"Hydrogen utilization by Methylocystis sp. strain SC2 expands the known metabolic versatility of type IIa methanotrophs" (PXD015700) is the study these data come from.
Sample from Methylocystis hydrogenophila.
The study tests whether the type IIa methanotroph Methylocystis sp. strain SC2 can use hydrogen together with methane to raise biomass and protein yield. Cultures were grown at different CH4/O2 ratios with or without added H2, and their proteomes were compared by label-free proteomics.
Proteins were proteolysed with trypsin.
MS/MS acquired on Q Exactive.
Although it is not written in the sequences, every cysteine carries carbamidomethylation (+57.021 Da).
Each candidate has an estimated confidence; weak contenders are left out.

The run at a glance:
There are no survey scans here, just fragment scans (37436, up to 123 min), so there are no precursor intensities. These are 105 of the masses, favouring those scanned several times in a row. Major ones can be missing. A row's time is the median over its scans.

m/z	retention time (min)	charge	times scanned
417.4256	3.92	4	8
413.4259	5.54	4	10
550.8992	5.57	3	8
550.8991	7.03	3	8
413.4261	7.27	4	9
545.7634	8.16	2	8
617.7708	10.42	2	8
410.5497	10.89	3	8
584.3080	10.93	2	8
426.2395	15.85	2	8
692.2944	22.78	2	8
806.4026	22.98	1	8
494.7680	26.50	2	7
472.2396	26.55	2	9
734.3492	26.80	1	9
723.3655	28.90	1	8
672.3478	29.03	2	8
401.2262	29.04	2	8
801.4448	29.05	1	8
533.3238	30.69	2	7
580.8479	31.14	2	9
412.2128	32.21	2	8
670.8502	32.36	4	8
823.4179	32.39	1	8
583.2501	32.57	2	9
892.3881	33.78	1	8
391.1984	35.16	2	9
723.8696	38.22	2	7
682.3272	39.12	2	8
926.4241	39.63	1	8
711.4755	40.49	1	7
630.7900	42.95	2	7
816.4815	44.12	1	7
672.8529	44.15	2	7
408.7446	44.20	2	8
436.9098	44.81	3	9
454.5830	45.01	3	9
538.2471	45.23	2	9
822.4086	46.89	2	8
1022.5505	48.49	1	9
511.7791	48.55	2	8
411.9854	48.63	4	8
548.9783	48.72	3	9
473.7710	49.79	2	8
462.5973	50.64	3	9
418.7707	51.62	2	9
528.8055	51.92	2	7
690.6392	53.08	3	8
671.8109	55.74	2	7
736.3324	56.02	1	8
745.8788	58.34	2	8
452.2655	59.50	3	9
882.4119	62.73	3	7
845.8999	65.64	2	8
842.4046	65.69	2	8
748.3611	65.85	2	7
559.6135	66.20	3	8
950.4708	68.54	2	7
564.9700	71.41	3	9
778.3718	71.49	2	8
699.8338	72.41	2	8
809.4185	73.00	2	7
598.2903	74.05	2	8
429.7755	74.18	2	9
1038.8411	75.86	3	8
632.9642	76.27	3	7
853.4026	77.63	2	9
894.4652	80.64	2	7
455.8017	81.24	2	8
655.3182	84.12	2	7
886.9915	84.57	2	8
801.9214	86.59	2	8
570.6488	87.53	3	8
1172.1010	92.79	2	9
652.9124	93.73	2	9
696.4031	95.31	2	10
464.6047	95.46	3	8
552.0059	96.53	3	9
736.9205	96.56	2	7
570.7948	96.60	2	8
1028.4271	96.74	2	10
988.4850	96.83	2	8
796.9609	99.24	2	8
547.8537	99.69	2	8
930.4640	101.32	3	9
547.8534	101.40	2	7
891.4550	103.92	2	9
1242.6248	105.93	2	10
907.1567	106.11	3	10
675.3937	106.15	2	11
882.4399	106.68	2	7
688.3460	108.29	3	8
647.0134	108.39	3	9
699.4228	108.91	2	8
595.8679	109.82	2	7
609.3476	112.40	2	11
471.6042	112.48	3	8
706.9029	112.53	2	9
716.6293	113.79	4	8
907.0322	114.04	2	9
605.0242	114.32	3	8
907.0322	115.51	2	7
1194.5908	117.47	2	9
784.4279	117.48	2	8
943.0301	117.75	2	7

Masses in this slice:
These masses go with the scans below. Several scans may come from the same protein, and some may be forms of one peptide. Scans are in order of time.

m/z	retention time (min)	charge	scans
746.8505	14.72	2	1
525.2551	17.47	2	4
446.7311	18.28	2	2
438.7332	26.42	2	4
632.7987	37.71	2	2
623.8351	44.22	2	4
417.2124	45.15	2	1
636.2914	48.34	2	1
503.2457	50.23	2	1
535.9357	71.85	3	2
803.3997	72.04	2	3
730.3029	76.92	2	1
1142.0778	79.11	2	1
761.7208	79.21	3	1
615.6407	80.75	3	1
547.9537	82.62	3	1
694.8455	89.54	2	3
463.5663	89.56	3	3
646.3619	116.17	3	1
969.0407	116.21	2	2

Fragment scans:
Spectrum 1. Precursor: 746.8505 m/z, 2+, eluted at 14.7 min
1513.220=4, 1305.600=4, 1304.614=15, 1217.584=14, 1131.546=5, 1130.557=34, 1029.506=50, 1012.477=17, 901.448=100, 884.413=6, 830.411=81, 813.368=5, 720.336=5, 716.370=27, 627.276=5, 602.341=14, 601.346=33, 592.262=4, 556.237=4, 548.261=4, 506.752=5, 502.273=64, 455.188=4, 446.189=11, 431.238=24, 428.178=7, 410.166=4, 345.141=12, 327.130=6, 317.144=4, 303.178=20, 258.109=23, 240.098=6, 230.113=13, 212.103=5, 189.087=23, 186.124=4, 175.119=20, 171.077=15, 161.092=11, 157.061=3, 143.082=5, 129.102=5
Candidate sequences: no confident match

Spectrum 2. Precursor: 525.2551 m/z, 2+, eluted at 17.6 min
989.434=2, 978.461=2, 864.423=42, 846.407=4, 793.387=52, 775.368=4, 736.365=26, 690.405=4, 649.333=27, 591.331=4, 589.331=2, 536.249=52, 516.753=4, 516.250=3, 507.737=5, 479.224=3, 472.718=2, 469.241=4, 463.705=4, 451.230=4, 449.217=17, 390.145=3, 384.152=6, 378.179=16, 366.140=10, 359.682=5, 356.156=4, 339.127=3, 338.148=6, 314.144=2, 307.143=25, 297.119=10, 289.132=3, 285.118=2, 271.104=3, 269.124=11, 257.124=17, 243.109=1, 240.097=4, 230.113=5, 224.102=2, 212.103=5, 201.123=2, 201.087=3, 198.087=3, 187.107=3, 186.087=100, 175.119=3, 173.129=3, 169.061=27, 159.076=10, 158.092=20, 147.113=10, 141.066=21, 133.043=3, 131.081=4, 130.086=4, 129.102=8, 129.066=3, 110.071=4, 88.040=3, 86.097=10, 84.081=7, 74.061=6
Candidate sequences:
1. ANAGSISAACK (confidence 0.99)
Protein: Cysteine rich repeat-containing protein (EHO51_12245, A0A3G8M9F0, Methylocystis rosea)
Peak assignments: 186.087 = b2, 793.387 = y8, 536.249 = y5, 864.423 = y9, 169.061 = b2-NH3, 649.333 = y6, 736.365 = y7, 307.143 = y2, 141.066 = int(SA-H2O), 158.092 = a2, 449.217 = y4, 257.124 = b3, 378.179 = y3, 159.076 = int(SA), 86.097 = immonium L/I, 297.119 = b4-NH3, 147.113 = y1, 129.102 = y1-H2O, 84.081 = immonium K-NH3, 384.152 = b5-NH3, 212.103 = int(SAA-H2O), 359.682 = y7-H2O²⁺, 230.113 = int(SAA), 130.086 = y1-NH3, 240.097 = b3-NH3, 775.368 = y8-H2O, 846.407 = y9-H2O, 131.081 = int(SA-CO), 133.043 = immonium C(cam), 516.250 = precursor-H2O²⁺, 129.066 = int(AG), 390.145 = int(SAAC), 289.132 = y2-H2O, 173.129 = int(SI-CO), 201.123 = int(SI), 978.461 = y10, 314.144 = b4, 243.109 = int(NAG)

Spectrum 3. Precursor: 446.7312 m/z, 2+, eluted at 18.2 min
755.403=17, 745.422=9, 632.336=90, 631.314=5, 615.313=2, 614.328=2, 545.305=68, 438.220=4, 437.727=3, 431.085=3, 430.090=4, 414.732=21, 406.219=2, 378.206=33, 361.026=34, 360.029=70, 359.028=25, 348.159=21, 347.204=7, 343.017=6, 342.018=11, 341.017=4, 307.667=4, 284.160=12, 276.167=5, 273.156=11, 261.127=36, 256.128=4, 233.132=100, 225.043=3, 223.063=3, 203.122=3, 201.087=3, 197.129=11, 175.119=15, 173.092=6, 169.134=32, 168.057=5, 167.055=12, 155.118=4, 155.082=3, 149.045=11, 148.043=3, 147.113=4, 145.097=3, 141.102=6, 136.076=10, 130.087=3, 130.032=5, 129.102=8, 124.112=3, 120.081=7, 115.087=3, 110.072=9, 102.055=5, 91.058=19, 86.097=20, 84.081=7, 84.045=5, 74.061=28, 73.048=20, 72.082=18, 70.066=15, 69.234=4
Candidate sequences:
1. M[Oxidation]ISPTATR (confidence 0.99)
Protein: Universal stress protein (F7D13_10070, A0ABX6EIU0, Methylocystis rosea)
Peak assignments: 233.132 = a2, 632.336 = y6, 545.305 = y5, 261.127 = b2, 74.061 = immonium T, 348.159 = b3, 414.732 = precursor-CH4SO²⁺, 86.097 = immonium L/I, 70.066 = immonium P, 175.119 = y1, 284.160 = b3-CH4SO, 273.156 = y5²⁺, 197.129 = b2-CH4SO, 745.422 = y7, 347.204 = y3, 173.092 = int(TA), 276.167 = y2, 307.667 = y6-H2O²⁺, 438.220 = precursor-NH3²⁺, 145.097 = int(TA-CO), 437.727 = precursor-H2O²⁺, 155.082 = int(TA-H2O), 614.328 = y6-H2O, 615.313 = y6-NH3

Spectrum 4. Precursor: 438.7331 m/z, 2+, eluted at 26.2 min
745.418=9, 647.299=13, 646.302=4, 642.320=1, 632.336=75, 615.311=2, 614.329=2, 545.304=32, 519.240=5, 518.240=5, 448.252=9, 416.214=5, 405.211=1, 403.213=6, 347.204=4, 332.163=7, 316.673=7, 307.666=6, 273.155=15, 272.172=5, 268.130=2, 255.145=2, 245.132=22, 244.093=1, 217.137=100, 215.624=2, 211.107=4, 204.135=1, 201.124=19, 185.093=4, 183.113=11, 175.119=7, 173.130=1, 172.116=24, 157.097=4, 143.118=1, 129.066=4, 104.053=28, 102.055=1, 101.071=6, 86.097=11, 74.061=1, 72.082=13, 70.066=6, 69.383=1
Relative to scan 3, the neutral mass is about 16.00 Da lighter. Recurring here: that scan's y1, y3, y5, y5²⁺, y6 and y7. Moved by the same mass: scan 3's b2 to 245.132, b3 to 332.163.
Candidate sequences:
1. MISPTATR (confidence 0.99)
Protein: Universal stress protein (F7D13_10070, A0ABX6EIU0, Methylocystis rosea)
Peak assignments: 217.137 = a2, 632.336 = y6, 545.304 = y5, 104.053 = immonium M, 245.132 = b2, 201.124 = int(IS), 273.155 = y5²⁺, 183.113 = int(IS-H2O), 86.097 = immonium L/I, 745.418 = y7, 448.252 = y4, 332.163 = b3, 316.673 = y6²⁺, 175.119 = y1, 307.666 = y6-H2O²⁺, 70.066 = immonium P, 157.097 = int(SP-CO), 347.204 = y3, 185.093 = int(SP), 615.311 = y6-NH3, 614.329 = y6-H2O, 215.624 = y4-H2O²⁺, 173.130 = int(IS-CO), 74.061 = immonium T

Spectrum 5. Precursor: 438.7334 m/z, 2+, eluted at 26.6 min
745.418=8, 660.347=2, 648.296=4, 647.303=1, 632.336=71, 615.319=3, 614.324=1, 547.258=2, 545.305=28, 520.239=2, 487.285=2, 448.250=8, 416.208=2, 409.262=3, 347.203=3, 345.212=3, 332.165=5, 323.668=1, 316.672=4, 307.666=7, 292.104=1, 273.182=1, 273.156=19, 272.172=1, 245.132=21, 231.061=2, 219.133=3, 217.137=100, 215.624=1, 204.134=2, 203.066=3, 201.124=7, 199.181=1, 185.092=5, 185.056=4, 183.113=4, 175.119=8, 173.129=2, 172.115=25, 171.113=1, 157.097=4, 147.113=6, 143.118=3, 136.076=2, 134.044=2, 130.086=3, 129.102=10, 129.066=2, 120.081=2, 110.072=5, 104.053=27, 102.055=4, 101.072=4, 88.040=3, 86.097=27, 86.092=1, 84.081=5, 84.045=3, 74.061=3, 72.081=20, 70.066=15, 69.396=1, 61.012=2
Same precursor as scan 4 and at about the same time. Shared peaks include that scan's y1, y3, y4, y5, y5²⁺, y6, y6²⁺ and y7.
Candidate sequences:
1. MISPTATR (confidence 0.99)
Protein: Universal stress protein (F7D13_10070, A0ABX6EIU0, Methylocystis rosea)
Peak assignments: 217.137 = a2, 632.336 = y6, 545.305 = y5, 86.097 = immonium L/I, 104.053 = immonium M, 245.132 = b2, 273.156 = y5²⁺, 70.066 = immonium P, 175.119 = y1, 745.418 = y7, 448.250 = y4, 201.124 = int(IS), 307.666 = y6-H2O²⁺, 185.092 = int(SP), 332.165 = b3, 316.672 = y6²⁺, 157.097 = int(SP-CO), 183.113 = int(IS-H2O), 74.061 = immonium T, 347.203 = y3, 173.129 = int(IS-CO), 614.324 = y6-H2O, 215.624 = y4-H2O²⁺

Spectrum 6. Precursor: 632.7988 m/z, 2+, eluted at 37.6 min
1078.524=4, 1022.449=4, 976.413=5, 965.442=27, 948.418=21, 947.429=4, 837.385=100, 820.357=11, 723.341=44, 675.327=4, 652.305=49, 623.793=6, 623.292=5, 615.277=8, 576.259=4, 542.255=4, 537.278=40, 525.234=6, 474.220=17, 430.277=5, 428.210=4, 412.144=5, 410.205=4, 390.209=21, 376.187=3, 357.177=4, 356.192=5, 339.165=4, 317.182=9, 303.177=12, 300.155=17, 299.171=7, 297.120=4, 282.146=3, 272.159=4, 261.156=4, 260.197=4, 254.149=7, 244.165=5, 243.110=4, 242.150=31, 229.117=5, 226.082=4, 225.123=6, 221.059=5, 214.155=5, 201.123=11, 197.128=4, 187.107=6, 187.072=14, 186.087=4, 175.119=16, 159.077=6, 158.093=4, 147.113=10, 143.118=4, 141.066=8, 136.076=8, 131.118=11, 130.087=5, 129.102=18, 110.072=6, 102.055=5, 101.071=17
Candidate sequences: no confident match

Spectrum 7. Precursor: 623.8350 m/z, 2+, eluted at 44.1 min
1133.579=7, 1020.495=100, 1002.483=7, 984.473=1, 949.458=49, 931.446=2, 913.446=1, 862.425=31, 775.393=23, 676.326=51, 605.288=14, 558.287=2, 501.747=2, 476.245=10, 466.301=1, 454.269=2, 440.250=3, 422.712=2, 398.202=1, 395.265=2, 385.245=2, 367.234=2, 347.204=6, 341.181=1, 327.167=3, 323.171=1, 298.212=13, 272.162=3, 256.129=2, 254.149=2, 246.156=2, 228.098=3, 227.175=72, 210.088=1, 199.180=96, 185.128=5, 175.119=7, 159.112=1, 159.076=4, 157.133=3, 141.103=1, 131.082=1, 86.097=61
Candidate sequences:
1. LLASSVAEETAR (confidence 0.99)
Protein: Universal stress protein (F7D13_10070, A0ABX6EIU0, Methylocystis rosea)
Peak assignments: 1020.495 = y10, 199.180 = a2, 227.175 = b2, 86.097 = immonium L/I, 676.326 = y6, 949.458 = y9, 862.425 = y8, 775.393 = y7, 605.288 = y5, 298.212 = b3, 476.245 = y4, 1133.579 = y11, 1002.483 = y10-H2O, 175.119 = y1, 347.204 = y3, 185.128 = int(LA), 159.076 = int(AS), 272.162 = int(LAS), 157.133 = int(LA-CO), 367.234 = b4-H2O, 385.245 = b4, 558.287 = y11-H2O²⁺, 246.156 = y2, 931.446 = y9-H2O, 254.149 = int(LAS-H2O), 422.712 = y8-H2O²⁺, 454.269 = b5-H2O, 501.747 = y10-H2O²⁺, 131.082 = int(AS-CO)

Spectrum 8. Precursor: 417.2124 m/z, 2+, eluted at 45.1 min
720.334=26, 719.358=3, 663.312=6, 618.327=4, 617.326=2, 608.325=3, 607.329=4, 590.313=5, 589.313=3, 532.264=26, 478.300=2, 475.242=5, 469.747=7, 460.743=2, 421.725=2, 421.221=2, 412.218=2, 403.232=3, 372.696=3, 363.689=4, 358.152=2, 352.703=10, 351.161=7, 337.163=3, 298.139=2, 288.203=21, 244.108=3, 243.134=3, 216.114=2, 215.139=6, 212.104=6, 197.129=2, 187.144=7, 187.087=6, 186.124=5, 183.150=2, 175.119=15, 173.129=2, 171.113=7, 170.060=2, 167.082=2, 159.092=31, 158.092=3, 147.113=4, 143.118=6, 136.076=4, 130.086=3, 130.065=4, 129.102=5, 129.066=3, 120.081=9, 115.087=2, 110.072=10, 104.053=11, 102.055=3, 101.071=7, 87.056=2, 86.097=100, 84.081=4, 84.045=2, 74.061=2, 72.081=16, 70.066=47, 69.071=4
Candidate sequences:
1. IGMEDLR (confidence 0.99)
Protein: MMPL family transporter (F7D13_04920, A0ABX6EG77, Methylocystis rosea)
Peak assignments: 86.097 = immonium L/I, 720.334 = y6, 288.203 = y2, 175.119 = y1, 104.053 = immonium M, 171.113 = b2, 663.312 = y5, 143.118 = a2, 158.092 = y1-NH3, 403.232 = y3, 102.055 = immonium E, 84.045 = immonium E-H2O

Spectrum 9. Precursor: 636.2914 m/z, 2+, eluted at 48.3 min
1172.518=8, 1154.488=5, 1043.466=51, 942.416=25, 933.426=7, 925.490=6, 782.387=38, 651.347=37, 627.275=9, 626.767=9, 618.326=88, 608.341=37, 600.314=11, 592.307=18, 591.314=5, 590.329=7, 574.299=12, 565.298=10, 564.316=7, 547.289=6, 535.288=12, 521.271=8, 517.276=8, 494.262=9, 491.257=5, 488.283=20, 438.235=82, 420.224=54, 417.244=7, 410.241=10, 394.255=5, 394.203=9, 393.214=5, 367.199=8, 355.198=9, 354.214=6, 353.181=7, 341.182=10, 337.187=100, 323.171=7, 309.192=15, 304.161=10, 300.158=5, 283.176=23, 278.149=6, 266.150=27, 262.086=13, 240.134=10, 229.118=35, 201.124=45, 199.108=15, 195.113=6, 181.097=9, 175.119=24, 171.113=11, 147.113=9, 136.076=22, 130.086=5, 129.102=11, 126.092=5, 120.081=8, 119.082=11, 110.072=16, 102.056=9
Candidate sequences:
1. VETCMYAIER (confidence 0.99)
Protein: Acetylglutamate kinase (argB, A0A3G8M0Z5, Methylocystis rosea)
Peak assignments: 1043.466 = y8, 201.124 = a2, 782.387 = y6, 651.347 = y5, 229.118 = b2, 942.416 = y7, 175.119 = y1, 136.076 = immonium Y, 488.283 = y4, 304.161 = y2, 102.056 = immonium E, 1172.518 = y9, 417.244 = y3, 1154.488 = y9-H2O

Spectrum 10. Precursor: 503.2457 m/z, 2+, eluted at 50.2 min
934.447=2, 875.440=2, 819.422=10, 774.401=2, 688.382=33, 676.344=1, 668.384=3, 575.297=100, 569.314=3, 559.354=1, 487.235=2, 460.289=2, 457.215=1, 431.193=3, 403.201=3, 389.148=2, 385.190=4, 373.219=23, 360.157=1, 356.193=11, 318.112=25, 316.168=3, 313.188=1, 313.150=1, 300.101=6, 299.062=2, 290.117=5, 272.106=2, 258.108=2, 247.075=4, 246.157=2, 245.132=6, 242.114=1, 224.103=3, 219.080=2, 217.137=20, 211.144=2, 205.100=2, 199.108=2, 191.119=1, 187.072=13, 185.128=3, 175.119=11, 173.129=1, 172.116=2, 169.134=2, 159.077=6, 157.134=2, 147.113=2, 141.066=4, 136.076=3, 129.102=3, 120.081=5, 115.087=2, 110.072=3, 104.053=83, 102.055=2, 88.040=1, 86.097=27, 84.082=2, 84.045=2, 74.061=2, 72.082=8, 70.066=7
Candidate sequences:
1. ADMIAMPTR (confidence 0.99)
Protein: Universal stress protein (F7D13_10070, A0ABX6EIU0, Methylocystis rosea)
Peak assignments: 575.297 = y5, 104.053 = immonium M, 688.382 = y6, 86.097 = immonium L/I, 318.112 = b3, 373.219 = y3, 217.137 = int(MI-CO), 187.072 = b2, 356.193 = y3-NH3, 175.119 = y1, 819.422 = y7, 70.066 = immonium P, 300.101 = b3-H2O, 159.077 = a2, 245.132 = int(MI), 290.117 = a3, 247.075 = int(DM), 316.168 = int(MIA), 185.128 = int(IA), 431.193 = b4, 403.201 = a4, 157.134 = int(IA-CO), 219.080 = int(DM-CO), 934.447 = y8, 487.235 = y4-NH3, 199.108 = int(PT), 74.061 = immonium T, 88.040 = immonium D, 360.157 = int(DMI)

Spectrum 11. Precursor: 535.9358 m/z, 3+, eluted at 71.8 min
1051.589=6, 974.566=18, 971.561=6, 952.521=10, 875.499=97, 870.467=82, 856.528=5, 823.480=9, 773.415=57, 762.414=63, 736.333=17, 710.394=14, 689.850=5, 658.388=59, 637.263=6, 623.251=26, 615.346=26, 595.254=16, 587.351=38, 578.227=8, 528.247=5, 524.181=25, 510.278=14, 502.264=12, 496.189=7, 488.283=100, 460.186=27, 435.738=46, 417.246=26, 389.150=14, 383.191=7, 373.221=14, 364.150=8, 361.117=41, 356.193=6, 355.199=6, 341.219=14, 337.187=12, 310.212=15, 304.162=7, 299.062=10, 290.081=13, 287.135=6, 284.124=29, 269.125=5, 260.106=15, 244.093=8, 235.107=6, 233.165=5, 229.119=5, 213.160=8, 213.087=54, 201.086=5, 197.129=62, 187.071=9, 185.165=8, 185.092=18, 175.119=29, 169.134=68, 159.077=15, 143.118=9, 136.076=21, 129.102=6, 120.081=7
Candidate sequences:
1. VCEAYIPDAVAIER (confidence 0.99)
Protein: Cysteine rich repeat-containing protein (EHO51_12245, A0A3G8M9F0, Methylocystis rosea)
Peak assignments: 488.283 = y4, 870.467 = y8, 658.388 = y6, 773.415 = y7, 213.087 = int(PD), 435.738 = y8²⁺, 361.117 = int(CEA), 587.351 = y5, 284.124 = int(PDA), 175.119 = y1, 460.186 = b4, 417.246 = y3, 623.251 = b5, 524.181 = int(CEAY), 136.076 = immonium Y, 185.092 = int(PD-CO), 736.333 = b6, 595.254 = a5, 260.106 = b2, 389.150 = b3, 290.081 = int(CE), 364.150 = int(EAY), 304.162 = y2, 383.191 = int(PDAV), 287.135 = y2-NH3, 235.107 = int(AY), 201.086 = int(EA)
Probable second peptide in the scan: DAGAEIVEISLPHTR (3+, m/z 536.62): 187.071 = b2, 244.093 = b3, 510.278 = y4, 710.394 = y6, 823.480 = y7, 952.521 = y8, 1051.589 = y9

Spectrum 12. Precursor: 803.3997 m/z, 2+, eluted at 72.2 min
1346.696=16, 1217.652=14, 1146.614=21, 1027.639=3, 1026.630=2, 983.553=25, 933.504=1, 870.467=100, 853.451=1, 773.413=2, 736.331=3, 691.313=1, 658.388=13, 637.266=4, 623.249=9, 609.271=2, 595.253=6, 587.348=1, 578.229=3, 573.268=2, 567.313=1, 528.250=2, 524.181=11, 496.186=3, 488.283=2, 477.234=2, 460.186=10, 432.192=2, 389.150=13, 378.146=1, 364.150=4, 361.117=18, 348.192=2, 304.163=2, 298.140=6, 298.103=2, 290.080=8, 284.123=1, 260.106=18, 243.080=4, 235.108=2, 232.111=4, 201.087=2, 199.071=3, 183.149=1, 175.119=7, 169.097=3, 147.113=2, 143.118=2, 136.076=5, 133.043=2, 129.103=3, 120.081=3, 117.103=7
Same neutral mass as scan 11, at another charge and at about the same time. Shared peaks include scan 11's b6, y1, y2, y4, y5, y6, y7 and y8.
Candidate sequences:
1. VCEAYIPDAVAIER (confidence 0.99)
Protein: Cysteine rich repeat-containing protein (EHO51_12245, A0A3G8M9F0, Methylocystis rosea)
Peak assignments: 870.467 = y8, 983.553 = y9, 1146.614 = y10, 361.117 = int(CEA), 260.106 = b2, 1346.696 = y12, 1217.652 = y11, 658.388 = y6, 389.150 = b3, 524.181 = int(CEAY), 460.186 = b4, 623.249 = b5, 290.080 = int(CE), 175.119 = y1, 595.253 = a5, 136.076 = immonium Y, 232.111 = a2, 364.150 = int(EAY), 736.331 = b6, 773.413 = y7, 201.087 = int(EA), 133.043 = immonium C(cam), 235.108 = int(AY), 488.283 = y4, 348.192 = int(AYI), 432.192 = a4, 304.163 = y2, 477.234 = int(EAYI), 284.123 = int(PDA), 587.348 = y5, 567.313 = int(PDAVAI)

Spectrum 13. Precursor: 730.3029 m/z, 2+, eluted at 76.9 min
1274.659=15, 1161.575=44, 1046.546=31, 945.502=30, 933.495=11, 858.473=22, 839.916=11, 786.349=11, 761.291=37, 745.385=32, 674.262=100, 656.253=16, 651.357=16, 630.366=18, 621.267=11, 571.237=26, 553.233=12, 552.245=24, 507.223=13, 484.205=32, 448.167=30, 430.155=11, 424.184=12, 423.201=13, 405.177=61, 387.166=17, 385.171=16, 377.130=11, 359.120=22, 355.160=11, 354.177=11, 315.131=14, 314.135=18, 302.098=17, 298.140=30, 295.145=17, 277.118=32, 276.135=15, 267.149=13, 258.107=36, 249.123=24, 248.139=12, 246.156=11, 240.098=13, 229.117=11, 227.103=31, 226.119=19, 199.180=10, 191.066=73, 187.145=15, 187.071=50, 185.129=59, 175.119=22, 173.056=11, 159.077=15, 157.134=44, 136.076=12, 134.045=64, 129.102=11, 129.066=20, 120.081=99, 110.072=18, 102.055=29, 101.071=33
Candidate sequences:
1. FEQFFSPEAGEGD (confidence 0.99)
Protein: Ferredoxin (F7D13_16140, A0ABX6EKZ0, Methylocystis rosea)
Peak assignments: 674.262 = y7, 120.081 = immonium F, 191.066 = y2, 134.045 = y1, 405.177 = b3, 187.071 = int(GE), 761.291 = y8, 258.107 = int(EQ), 101.071 = immonium Q, 277.118 = b2, 484.205 = int(PEAGE), 227.103 = int(PE), 448.167 = y5, 298.140 = int(PEA), 102.055 = immonium E, 552.245 = b4, 249.123 = a2, 359.120 = y4-H2O, 129.066 = int(AG), 314.135 = int(SPE), 302.098 = y3-H2O, 387.166 = b3-H2O, 295.145 = int(FF), 656.253 = y7-H2O, 385.171 = int(SPEA), 276.135 = int(QF), 159.077 = int(GE-CO), 315.131 = int(AGEG), 267.149 = int(FF-CO), 240.098 = int(EQ-H2O), 423.201 = int(QFF), 248.139 = int(QF-CO), 377.130 = y4, 355.160 = int(PEAG), 173.056 = y2-H2O, 786.349 = b6, 430.155 = y5-H2O

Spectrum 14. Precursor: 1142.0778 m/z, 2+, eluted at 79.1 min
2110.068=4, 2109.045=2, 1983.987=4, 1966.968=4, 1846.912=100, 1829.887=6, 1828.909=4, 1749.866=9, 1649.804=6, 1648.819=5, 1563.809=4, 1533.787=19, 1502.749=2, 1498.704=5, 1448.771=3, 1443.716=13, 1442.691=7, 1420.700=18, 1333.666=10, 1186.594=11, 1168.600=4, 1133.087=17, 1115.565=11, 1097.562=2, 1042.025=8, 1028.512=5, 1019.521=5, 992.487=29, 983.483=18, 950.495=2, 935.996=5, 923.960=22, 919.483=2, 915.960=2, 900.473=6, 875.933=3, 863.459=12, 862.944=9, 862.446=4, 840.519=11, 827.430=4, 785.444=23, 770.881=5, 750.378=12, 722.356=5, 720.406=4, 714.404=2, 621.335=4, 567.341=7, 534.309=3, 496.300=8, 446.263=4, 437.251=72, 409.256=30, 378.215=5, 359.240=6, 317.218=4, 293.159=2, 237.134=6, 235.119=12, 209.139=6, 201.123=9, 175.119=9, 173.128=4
Candidate sequences:
1. SIVHPTDLSFASQDAFAHALR (confidence 0.99)
Protein: Universal stress protein (F7D13_10070, A0ABX6EIU0, Methylocystis rosea)
Peak assignments: 1846.912 = y17, 437.251 = b4, 409.256 = a4, 992.487 = y18²⁺, 785.444 = y7, 923.960 = y17²⁺, 1533.787 = y14, 983.483 = y18-H2O²⁺, 1420.700 = y13, 1133.087 = precursor-H2O²⁺, 863.459 = b8, 235.119 = int(HP), 750.378 = b7, 1115.565 = y10, 1186.594 = y11, 1333.666 = y12, 1749.866 = y16, 201.123 = b2, 175.119 = y1, 1042.025 = y19²⁺, 496.300 = y4, 567.341 = y5, 237.134 = int(VH), 900.473 = y8, 209.139 = int(VH-CO), 1829.887 = y17-NH3, 359.240 = y3, 1498.704 = b14, 1648.819 = y15, 1168.600 = b11, 1828.909 = y17-H2O, 173.128 = a2, 1983.987 = y18, 1966.968 = y18-NH3, 534.309 = b5, 950.495 = b9, 714.404 = y6, 2109.045 = b20, 1097.562 = b10

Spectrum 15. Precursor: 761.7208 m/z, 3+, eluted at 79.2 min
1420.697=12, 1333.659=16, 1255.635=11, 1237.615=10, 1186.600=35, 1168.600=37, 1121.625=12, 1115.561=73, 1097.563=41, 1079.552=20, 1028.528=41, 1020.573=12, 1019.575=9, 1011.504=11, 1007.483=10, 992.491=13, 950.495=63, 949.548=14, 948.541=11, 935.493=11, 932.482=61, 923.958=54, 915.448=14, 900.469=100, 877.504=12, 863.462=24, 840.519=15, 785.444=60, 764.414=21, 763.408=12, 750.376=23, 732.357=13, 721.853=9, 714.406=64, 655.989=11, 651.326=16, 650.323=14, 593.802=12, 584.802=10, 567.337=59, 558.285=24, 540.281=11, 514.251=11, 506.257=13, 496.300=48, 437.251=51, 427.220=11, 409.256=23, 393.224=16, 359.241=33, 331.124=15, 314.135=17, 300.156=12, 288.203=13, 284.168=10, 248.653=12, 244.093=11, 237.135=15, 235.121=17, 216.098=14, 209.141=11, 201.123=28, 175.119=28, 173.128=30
The same neutral mass as scan 14, at another charge and at about the same time. The peaks in common include scan 14's y7, y8, y10, y11, y12, y13, y17²⁺ and y18²⁺.
Candidate sequences:
1. SIVHPTDLSFASQDAFAHALR (confidence 0.99)
Protein: Universal stress protein (F7D13_10070, A0ABX6EIU0, Methylocystis rosea)
Peak assignments: 900.469 = y8, 1115.561 = y10, 714.406 = y6, 950.495 = b9, 932.482 = b9-H2O, 785.444 = y7, 567.337 = y5, 923.958 = y17²⁺, 437.251 = b4, 496.300 = y4, 1028.528 = y9, 1097.563 = b10, 1168.600 = b11, 1186.600 = y11, 359.241 = y3, 173.128 = a2, 175.119 = y1, 201.123 = b2, 863.462 = b8, 558.285 = y10²⁺, 750.376 = b7, 409.256 = a4, 1079.552 = b10-H2O, 314.135 = int(PTD), 235.121 = int(HP), 1333.659 = y12, 393.224 = y7²⁺, 331.124 = int(SQD), 237.135 = int(VH), 216.098 = int(SQ), 915.448 = y17-NH3²⁺, 506.257 = y9-NH3²⁺, 288.203 = y2, 992.491 = y18²⁺, 593.802 = y11²⁺, 1420.697 = y13, 248.653 = y4²⁺, 209.141 = int(VH-CO), 244.093 = int(QD), 540.281 = b10-H2O²⁺, 1011.504 = y9-NH3, 427.220 = int(PTDL), 1255.635 = b12, 514.251 = int(PTDLS), 1237.615 = b12-H2O, 584.802 = b11²⁺

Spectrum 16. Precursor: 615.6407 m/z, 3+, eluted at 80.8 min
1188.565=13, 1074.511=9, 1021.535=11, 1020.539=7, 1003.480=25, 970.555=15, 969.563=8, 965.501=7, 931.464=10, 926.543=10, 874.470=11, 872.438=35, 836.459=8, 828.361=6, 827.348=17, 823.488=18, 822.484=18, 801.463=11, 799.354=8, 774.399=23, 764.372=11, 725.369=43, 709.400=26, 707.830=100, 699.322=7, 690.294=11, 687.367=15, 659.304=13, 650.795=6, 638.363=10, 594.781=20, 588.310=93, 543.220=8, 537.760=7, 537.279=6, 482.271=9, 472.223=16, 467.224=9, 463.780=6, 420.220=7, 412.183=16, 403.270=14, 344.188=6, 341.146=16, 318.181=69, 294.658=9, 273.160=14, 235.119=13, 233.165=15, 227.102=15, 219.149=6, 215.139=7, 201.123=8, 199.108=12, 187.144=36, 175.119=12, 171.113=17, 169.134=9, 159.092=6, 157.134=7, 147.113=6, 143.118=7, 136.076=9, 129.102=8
Candidate sequences:
1. LGFLPENAMFHPASTGR (confidence 0.99)
Protein: ABC transporter ATP-binding protein (nosF, A0A9W6LUG7, Methylocystis echinoides)
Peak assignments: 707.830 = y13²⁺, 588.310 = y6, 318.181 = b3, 725.369 = y7, 872.438 = y8, 1003.480 = y9, 594.781 = y11²⁺, 171.113 = b2, 341.146 = int(PEN), 412.183 = int(PENA), 227.102 = int(PE), 659.304 = y12²⁺, 235.119 = int(HP), 1188.565 = y11, 175.119 = y1, 199.108 = int(PE-CO), 690.294 = int(PENAMF), 764.372 = y14²⁺, 294.658 = y6²⁺, 1074.511 = y10, 543.220 = int(PENAM), 143.118 = a2, 420.220 = y4, 537.760 = y10²⁺, 699.322 = y13-NH3²⁺, 650.795 = y12-NH3²⁺

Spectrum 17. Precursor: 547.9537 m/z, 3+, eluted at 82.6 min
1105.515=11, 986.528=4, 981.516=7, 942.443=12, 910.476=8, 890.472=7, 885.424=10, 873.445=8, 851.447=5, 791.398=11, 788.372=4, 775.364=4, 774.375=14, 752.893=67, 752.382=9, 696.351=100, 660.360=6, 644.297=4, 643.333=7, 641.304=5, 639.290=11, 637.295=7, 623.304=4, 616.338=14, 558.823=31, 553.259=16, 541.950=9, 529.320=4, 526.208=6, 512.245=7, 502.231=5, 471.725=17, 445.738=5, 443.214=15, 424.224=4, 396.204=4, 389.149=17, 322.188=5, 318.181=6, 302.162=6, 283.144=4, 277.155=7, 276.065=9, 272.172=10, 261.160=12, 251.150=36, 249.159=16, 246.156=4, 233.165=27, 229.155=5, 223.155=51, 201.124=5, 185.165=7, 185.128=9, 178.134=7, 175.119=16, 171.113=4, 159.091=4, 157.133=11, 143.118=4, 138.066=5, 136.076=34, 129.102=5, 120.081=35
Candidate sequences:
1. HLCDLLVMMTRPR (confidence 0.90)
Protein: Universal stress protein (F7D13_10070, A0ABX6EIU0, Methylocystis rosea)
Peak assignments: 696.351 = y11²⁺, 752.893 = y12²⁺, 223.155 = a2, 251.150 = b2, 558.823 = y9²⁺, 389.149 = int(LCD), 175.119 = y1, 616.338 = y10²⁺, 774.375 = y6-NH3, 639.290 = b5, 791.398 = y6, 272.172 = y2, 752.382 = b6, 276.065 = int(CD), 541.950 = precursor-H2O³⁺, 873.445 = y7-NH3, 890.472 = y7, 643.333 = y5-NH3, 526.208 = b4, 660.360 = y5, 502.231 = int(LCDL), 445.738 = y7²⁺, 851.447 = b7, 529.320 = y4, 986.528 = y8-NH3, 396.204 = y6²⁺

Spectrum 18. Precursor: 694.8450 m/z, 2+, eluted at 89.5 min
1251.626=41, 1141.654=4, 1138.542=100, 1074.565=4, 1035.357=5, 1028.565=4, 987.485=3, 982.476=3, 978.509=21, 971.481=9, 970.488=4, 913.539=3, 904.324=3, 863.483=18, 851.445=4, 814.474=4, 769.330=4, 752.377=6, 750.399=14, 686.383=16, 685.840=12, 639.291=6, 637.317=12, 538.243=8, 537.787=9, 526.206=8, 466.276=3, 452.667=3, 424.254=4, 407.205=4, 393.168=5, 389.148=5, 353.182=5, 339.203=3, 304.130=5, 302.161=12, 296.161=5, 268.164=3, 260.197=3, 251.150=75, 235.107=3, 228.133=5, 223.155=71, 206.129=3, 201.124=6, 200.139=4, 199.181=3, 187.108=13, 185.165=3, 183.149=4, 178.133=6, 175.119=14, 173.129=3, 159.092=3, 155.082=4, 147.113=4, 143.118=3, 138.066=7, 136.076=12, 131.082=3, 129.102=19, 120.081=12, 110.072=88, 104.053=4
Relative to scan 17, this peptide measures about 253.16 Da lighter. The peaks in common include that scan's b2, b4, b5, b6, b7 and y1. Moved by the same mass: scan 17's y5 to 407.205 (y3 here), y6 to 538.243 (y4 here), y7 to 637.317 (y5 here).
Candidate sequences:
1. HLCDLLVMMTR (confidence 0.99)
Protein: Universal stress protein (F7D13_10070, A0ABX6EIU0, Methylocystis rosea)
Peak assignments: 1138.542 = y9, 110.072 = immonium H, 251.150 = b2, 223.155 = a2, 1251.626 = y10, 978.509 = y8, 863.483 = y7, 175.119 = y1, 750.399 = y6, 637.317 = y5, 685.840 = precursor-H2O²⁺, 538.243 = y4, 526.206 = b4, 639.291 = b5, 752.377 = b6, 389.148 = int(LCD), 393.168 = b3-H2O, 104.053 = immonium M, 407.205 = y3, 851.445 = b7, 982.476 = b8

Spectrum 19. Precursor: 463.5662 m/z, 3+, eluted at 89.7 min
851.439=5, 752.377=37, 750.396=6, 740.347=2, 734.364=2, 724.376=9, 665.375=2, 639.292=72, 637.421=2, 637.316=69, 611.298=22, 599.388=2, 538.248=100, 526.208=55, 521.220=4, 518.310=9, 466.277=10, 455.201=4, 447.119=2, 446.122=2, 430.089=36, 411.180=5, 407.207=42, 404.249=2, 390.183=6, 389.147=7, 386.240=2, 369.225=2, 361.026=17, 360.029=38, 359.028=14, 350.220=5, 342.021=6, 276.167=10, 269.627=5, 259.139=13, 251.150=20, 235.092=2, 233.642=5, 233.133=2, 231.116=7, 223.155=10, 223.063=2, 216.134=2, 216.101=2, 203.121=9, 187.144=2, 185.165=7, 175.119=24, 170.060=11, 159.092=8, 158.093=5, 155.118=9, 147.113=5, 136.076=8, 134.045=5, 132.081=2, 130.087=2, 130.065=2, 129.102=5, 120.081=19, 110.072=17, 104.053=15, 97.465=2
The same neutral mass as scan 18, at another charge and at about the same time. Recurring here: that scan's b5, b6, b7, y1, y3, y4, y5 and y6.
Candidate sequences:
1. HLCDLLVMMTR (confidence 0.99)
Protein: Universal stress protein (F7D13_10070, A0ABX6EIU0, Methylocystis rosea)
Peak assignments: 538.248 = y4, 639.292 = b5, 637.316 = y5, 526.208 = b4, 407.207 = y3, 752.377 = b6, 175.119 = y1, 611.298 = a5, 251.150 = b2, 110.072 = immonium H, 104.053 = immonium M, 259.139 = y2-NH3, 223.155 = a2, 276.167 = y2, 724.376 = a6, 203.121 = int(VM-CO), 389.147 = int(LCD), 231.116 = int(VM), 750.396 = y6, 390.183 = y3-NH3, 851.439 = b7, 411.180 = b3, 158.093 = y1-NH3, 269.627 = y4²⁺, 521.220 = y4-NH3, 734.364 = b6-H2O

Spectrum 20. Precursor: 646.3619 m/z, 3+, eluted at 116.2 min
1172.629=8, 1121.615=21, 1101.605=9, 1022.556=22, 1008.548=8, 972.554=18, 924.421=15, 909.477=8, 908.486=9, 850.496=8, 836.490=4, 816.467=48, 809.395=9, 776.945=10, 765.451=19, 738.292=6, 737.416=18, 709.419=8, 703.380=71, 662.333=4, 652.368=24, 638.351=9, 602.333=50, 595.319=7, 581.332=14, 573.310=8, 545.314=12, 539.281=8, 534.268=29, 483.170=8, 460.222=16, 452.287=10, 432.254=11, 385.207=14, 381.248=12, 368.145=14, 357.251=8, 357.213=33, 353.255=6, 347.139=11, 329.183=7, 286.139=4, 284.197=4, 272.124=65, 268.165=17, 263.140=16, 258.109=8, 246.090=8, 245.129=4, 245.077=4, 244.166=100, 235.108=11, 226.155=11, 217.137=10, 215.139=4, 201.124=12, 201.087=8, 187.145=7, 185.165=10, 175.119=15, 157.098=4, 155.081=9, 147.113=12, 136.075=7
Candidate sequences:
1. VGDIPGLIAEGVITGGMIPK (confidence 0.99)
Protein: Acetylglutamate kinase (argB, A0A3G8M0Z5, Methylocystis rosea)
Peak assignments: 244.166 = y2, 703.380 = y7, 272.124 = b3, 602.333 = y6, 816.467 = y8, 357.213 = a4, 652.368 = b7, 1022.556 = b11, 1121.615 = b12, 765.451 = b8, 972.554 = y10, 268.165 = int(IPG), 385.207 = b4, 581.332 = int(PGLIAE), 545.314 = y5, 381.248 = int(IPGL), 147.113 = y1, 226.155 = y2-H2O, 347.139 = int(TGGM), 776.945 = y16²⁺, 452.287 = int(PGLIA), 1101.605 = y11, 155.081 = int(PG), 1172.629 = y12, 201.087 = int(AE), 539.281 = b6, 258.109 = int(AEG), 357.251 = y3, 246.090 = int(GGM), 329.183 = int(ITGG), 187.145 = int(IT-CO), 157.098 = b2, 836.490 = b9, 215.139 = int(IT), 284.197 = int(GLI), 286.139 = int(GDI)

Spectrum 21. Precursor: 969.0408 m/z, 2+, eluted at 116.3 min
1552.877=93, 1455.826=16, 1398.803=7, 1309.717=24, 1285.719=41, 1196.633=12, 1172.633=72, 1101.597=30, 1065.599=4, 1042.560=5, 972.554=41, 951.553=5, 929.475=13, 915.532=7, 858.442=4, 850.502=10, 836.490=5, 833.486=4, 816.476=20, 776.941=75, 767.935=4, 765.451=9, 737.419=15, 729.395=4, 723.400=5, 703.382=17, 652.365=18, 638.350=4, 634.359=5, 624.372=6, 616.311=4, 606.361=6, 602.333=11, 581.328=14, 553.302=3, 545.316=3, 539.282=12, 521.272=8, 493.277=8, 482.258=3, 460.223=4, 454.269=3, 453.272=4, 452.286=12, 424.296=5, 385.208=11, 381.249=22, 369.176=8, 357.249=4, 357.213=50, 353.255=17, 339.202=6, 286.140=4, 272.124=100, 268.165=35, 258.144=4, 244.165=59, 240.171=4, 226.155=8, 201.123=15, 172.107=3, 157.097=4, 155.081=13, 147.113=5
The same neutral mass as scan 20, at another charge and at about the same time. Recurring here: scan 20's y3, y5, y6, y7, y10, y11, y12 and y16²⁺.
Candidate sequences:
1. VGDIPGLIAEGVITGGMIPK (confidence 0.99)
Protein: Acetylglutamate kinase (argB, A0A3G8M0Z5, Methylocystis rosea)
Peak assignments: 272.124 = b3, 1552.877 = y16, 776.941 = y16²⁺, 1172.633 = y12, 244.165 = y2, 357.213 = a4, 1285.719 = y13, 972.554 = y10, 268.165 = int(IPG), 1101.597 = y11, 381.249 = int(IPGL), 652.365 = b7, 703.382 = y7, 1455.826 = y15, 581.328 = int(PGLIAE), 155.081 = int(PG), 539.282 = b6, 452.286 = int(PGLIA), 385.208 = b4, 602.333 = y6, 765.451 = b8, 521.272 = b6-H2O, 226.155 = y2-H2O, 915.532 = y9, 1398.803 = y14, 624.372 = a7, 147.113 = y1, 634.359 = b7-H2O, 836.490 = b9, 286.140 = int(GDI), 357.249 = y3, 833.486 = y17²⁺, 767.935 = y16-H2O²⁺, 157.097 = b2, 545.316 = y5, 454.269 = a5, 482.258 = b5

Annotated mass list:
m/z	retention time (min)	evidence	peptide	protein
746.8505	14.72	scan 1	unknown	-
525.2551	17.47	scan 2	ANAGSISAACK	Cysteine rich repeat-containing protein (A0A3G8M9F0)
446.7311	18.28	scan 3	M[Oxidation]ISPTATR	Universal stress protein (A0ABX6EIU0)
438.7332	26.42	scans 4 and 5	MISPTATR	Universal stress protein (A0ABX6EIU0)
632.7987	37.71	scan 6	unknown	-
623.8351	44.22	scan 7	LLASSVAEETAR	Universal stress protein (A0ABX6EIU0)
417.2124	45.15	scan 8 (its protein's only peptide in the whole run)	IGMEDLR	MMPL family transporter (A0ABX6EG77) (rests on one peptide)
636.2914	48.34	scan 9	VETCMYAIER	argB
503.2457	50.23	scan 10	ADMIAMPTR	Universal stress protein (A0ABX6EIU0)
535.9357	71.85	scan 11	VCEAYIPDAVAIER	Cysteine rich repeat-containing protein (A0A3G8M9F0)
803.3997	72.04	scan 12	VCEAYIPDAVAIER	Cysteine rich repeat-containing protein (A0A3G8M9F0)
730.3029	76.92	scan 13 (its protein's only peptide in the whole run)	FEQFFSPEAGEGD	Ferredoxin (A0ABX6EKZ0) (rests on one peptide)
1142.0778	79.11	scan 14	SIVHPTDLSFASQDAFAHALR	Universal stress protein (A0ABX6EIU0)
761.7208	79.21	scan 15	SIVHPTDLSFASQDAFAHALR	Universal stress protein (A0ABX6EIU0)
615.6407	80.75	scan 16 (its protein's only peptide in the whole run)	LGFLPENAMFHPASTGR	nosF (rests on one peptide)
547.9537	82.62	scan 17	HLCDLLVMMTRPR	Universal stress protein (A0ABX6EIU0)
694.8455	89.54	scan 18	HLCDLLVMMTR	Universal stress protein (A0ABX6EIU0)
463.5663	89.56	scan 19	HLCDLLVMMTR	Universal stress protein (A0ABX6EIU0)
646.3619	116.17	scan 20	VGDIPGLIAEGVITGGMIPK	argB
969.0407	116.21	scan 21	VGDIPGLIAEGVITGGMIPK	argB

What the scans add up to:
- Scans 2, 11 and 12: 2 peptides of Cysteine rich repeat-containing protein (EHO51_12245, A0A3G8M9F0, Methylocystis rosea). These scans cover residues 38-51 and 55-65 of its 80 residues.
- Scans 3, 4, 5, 7, 10, 14, 15, 17, 18 and 19: 6 peptides of Universal stress protein (F7D13_10070, A0ABX6EIU0, Methylocystis rosea). These scans cover residues 8-28, 67-74, 106-118, 124-135 and 233-241 of its 272 residues.
- Scans 9, 20 and 21: 2 peptides of Acetylglutamate kinase (argB, A0A3G8M0Z5, Methylocystis rosea). These scans cover residues 227-256 of its 288 residues.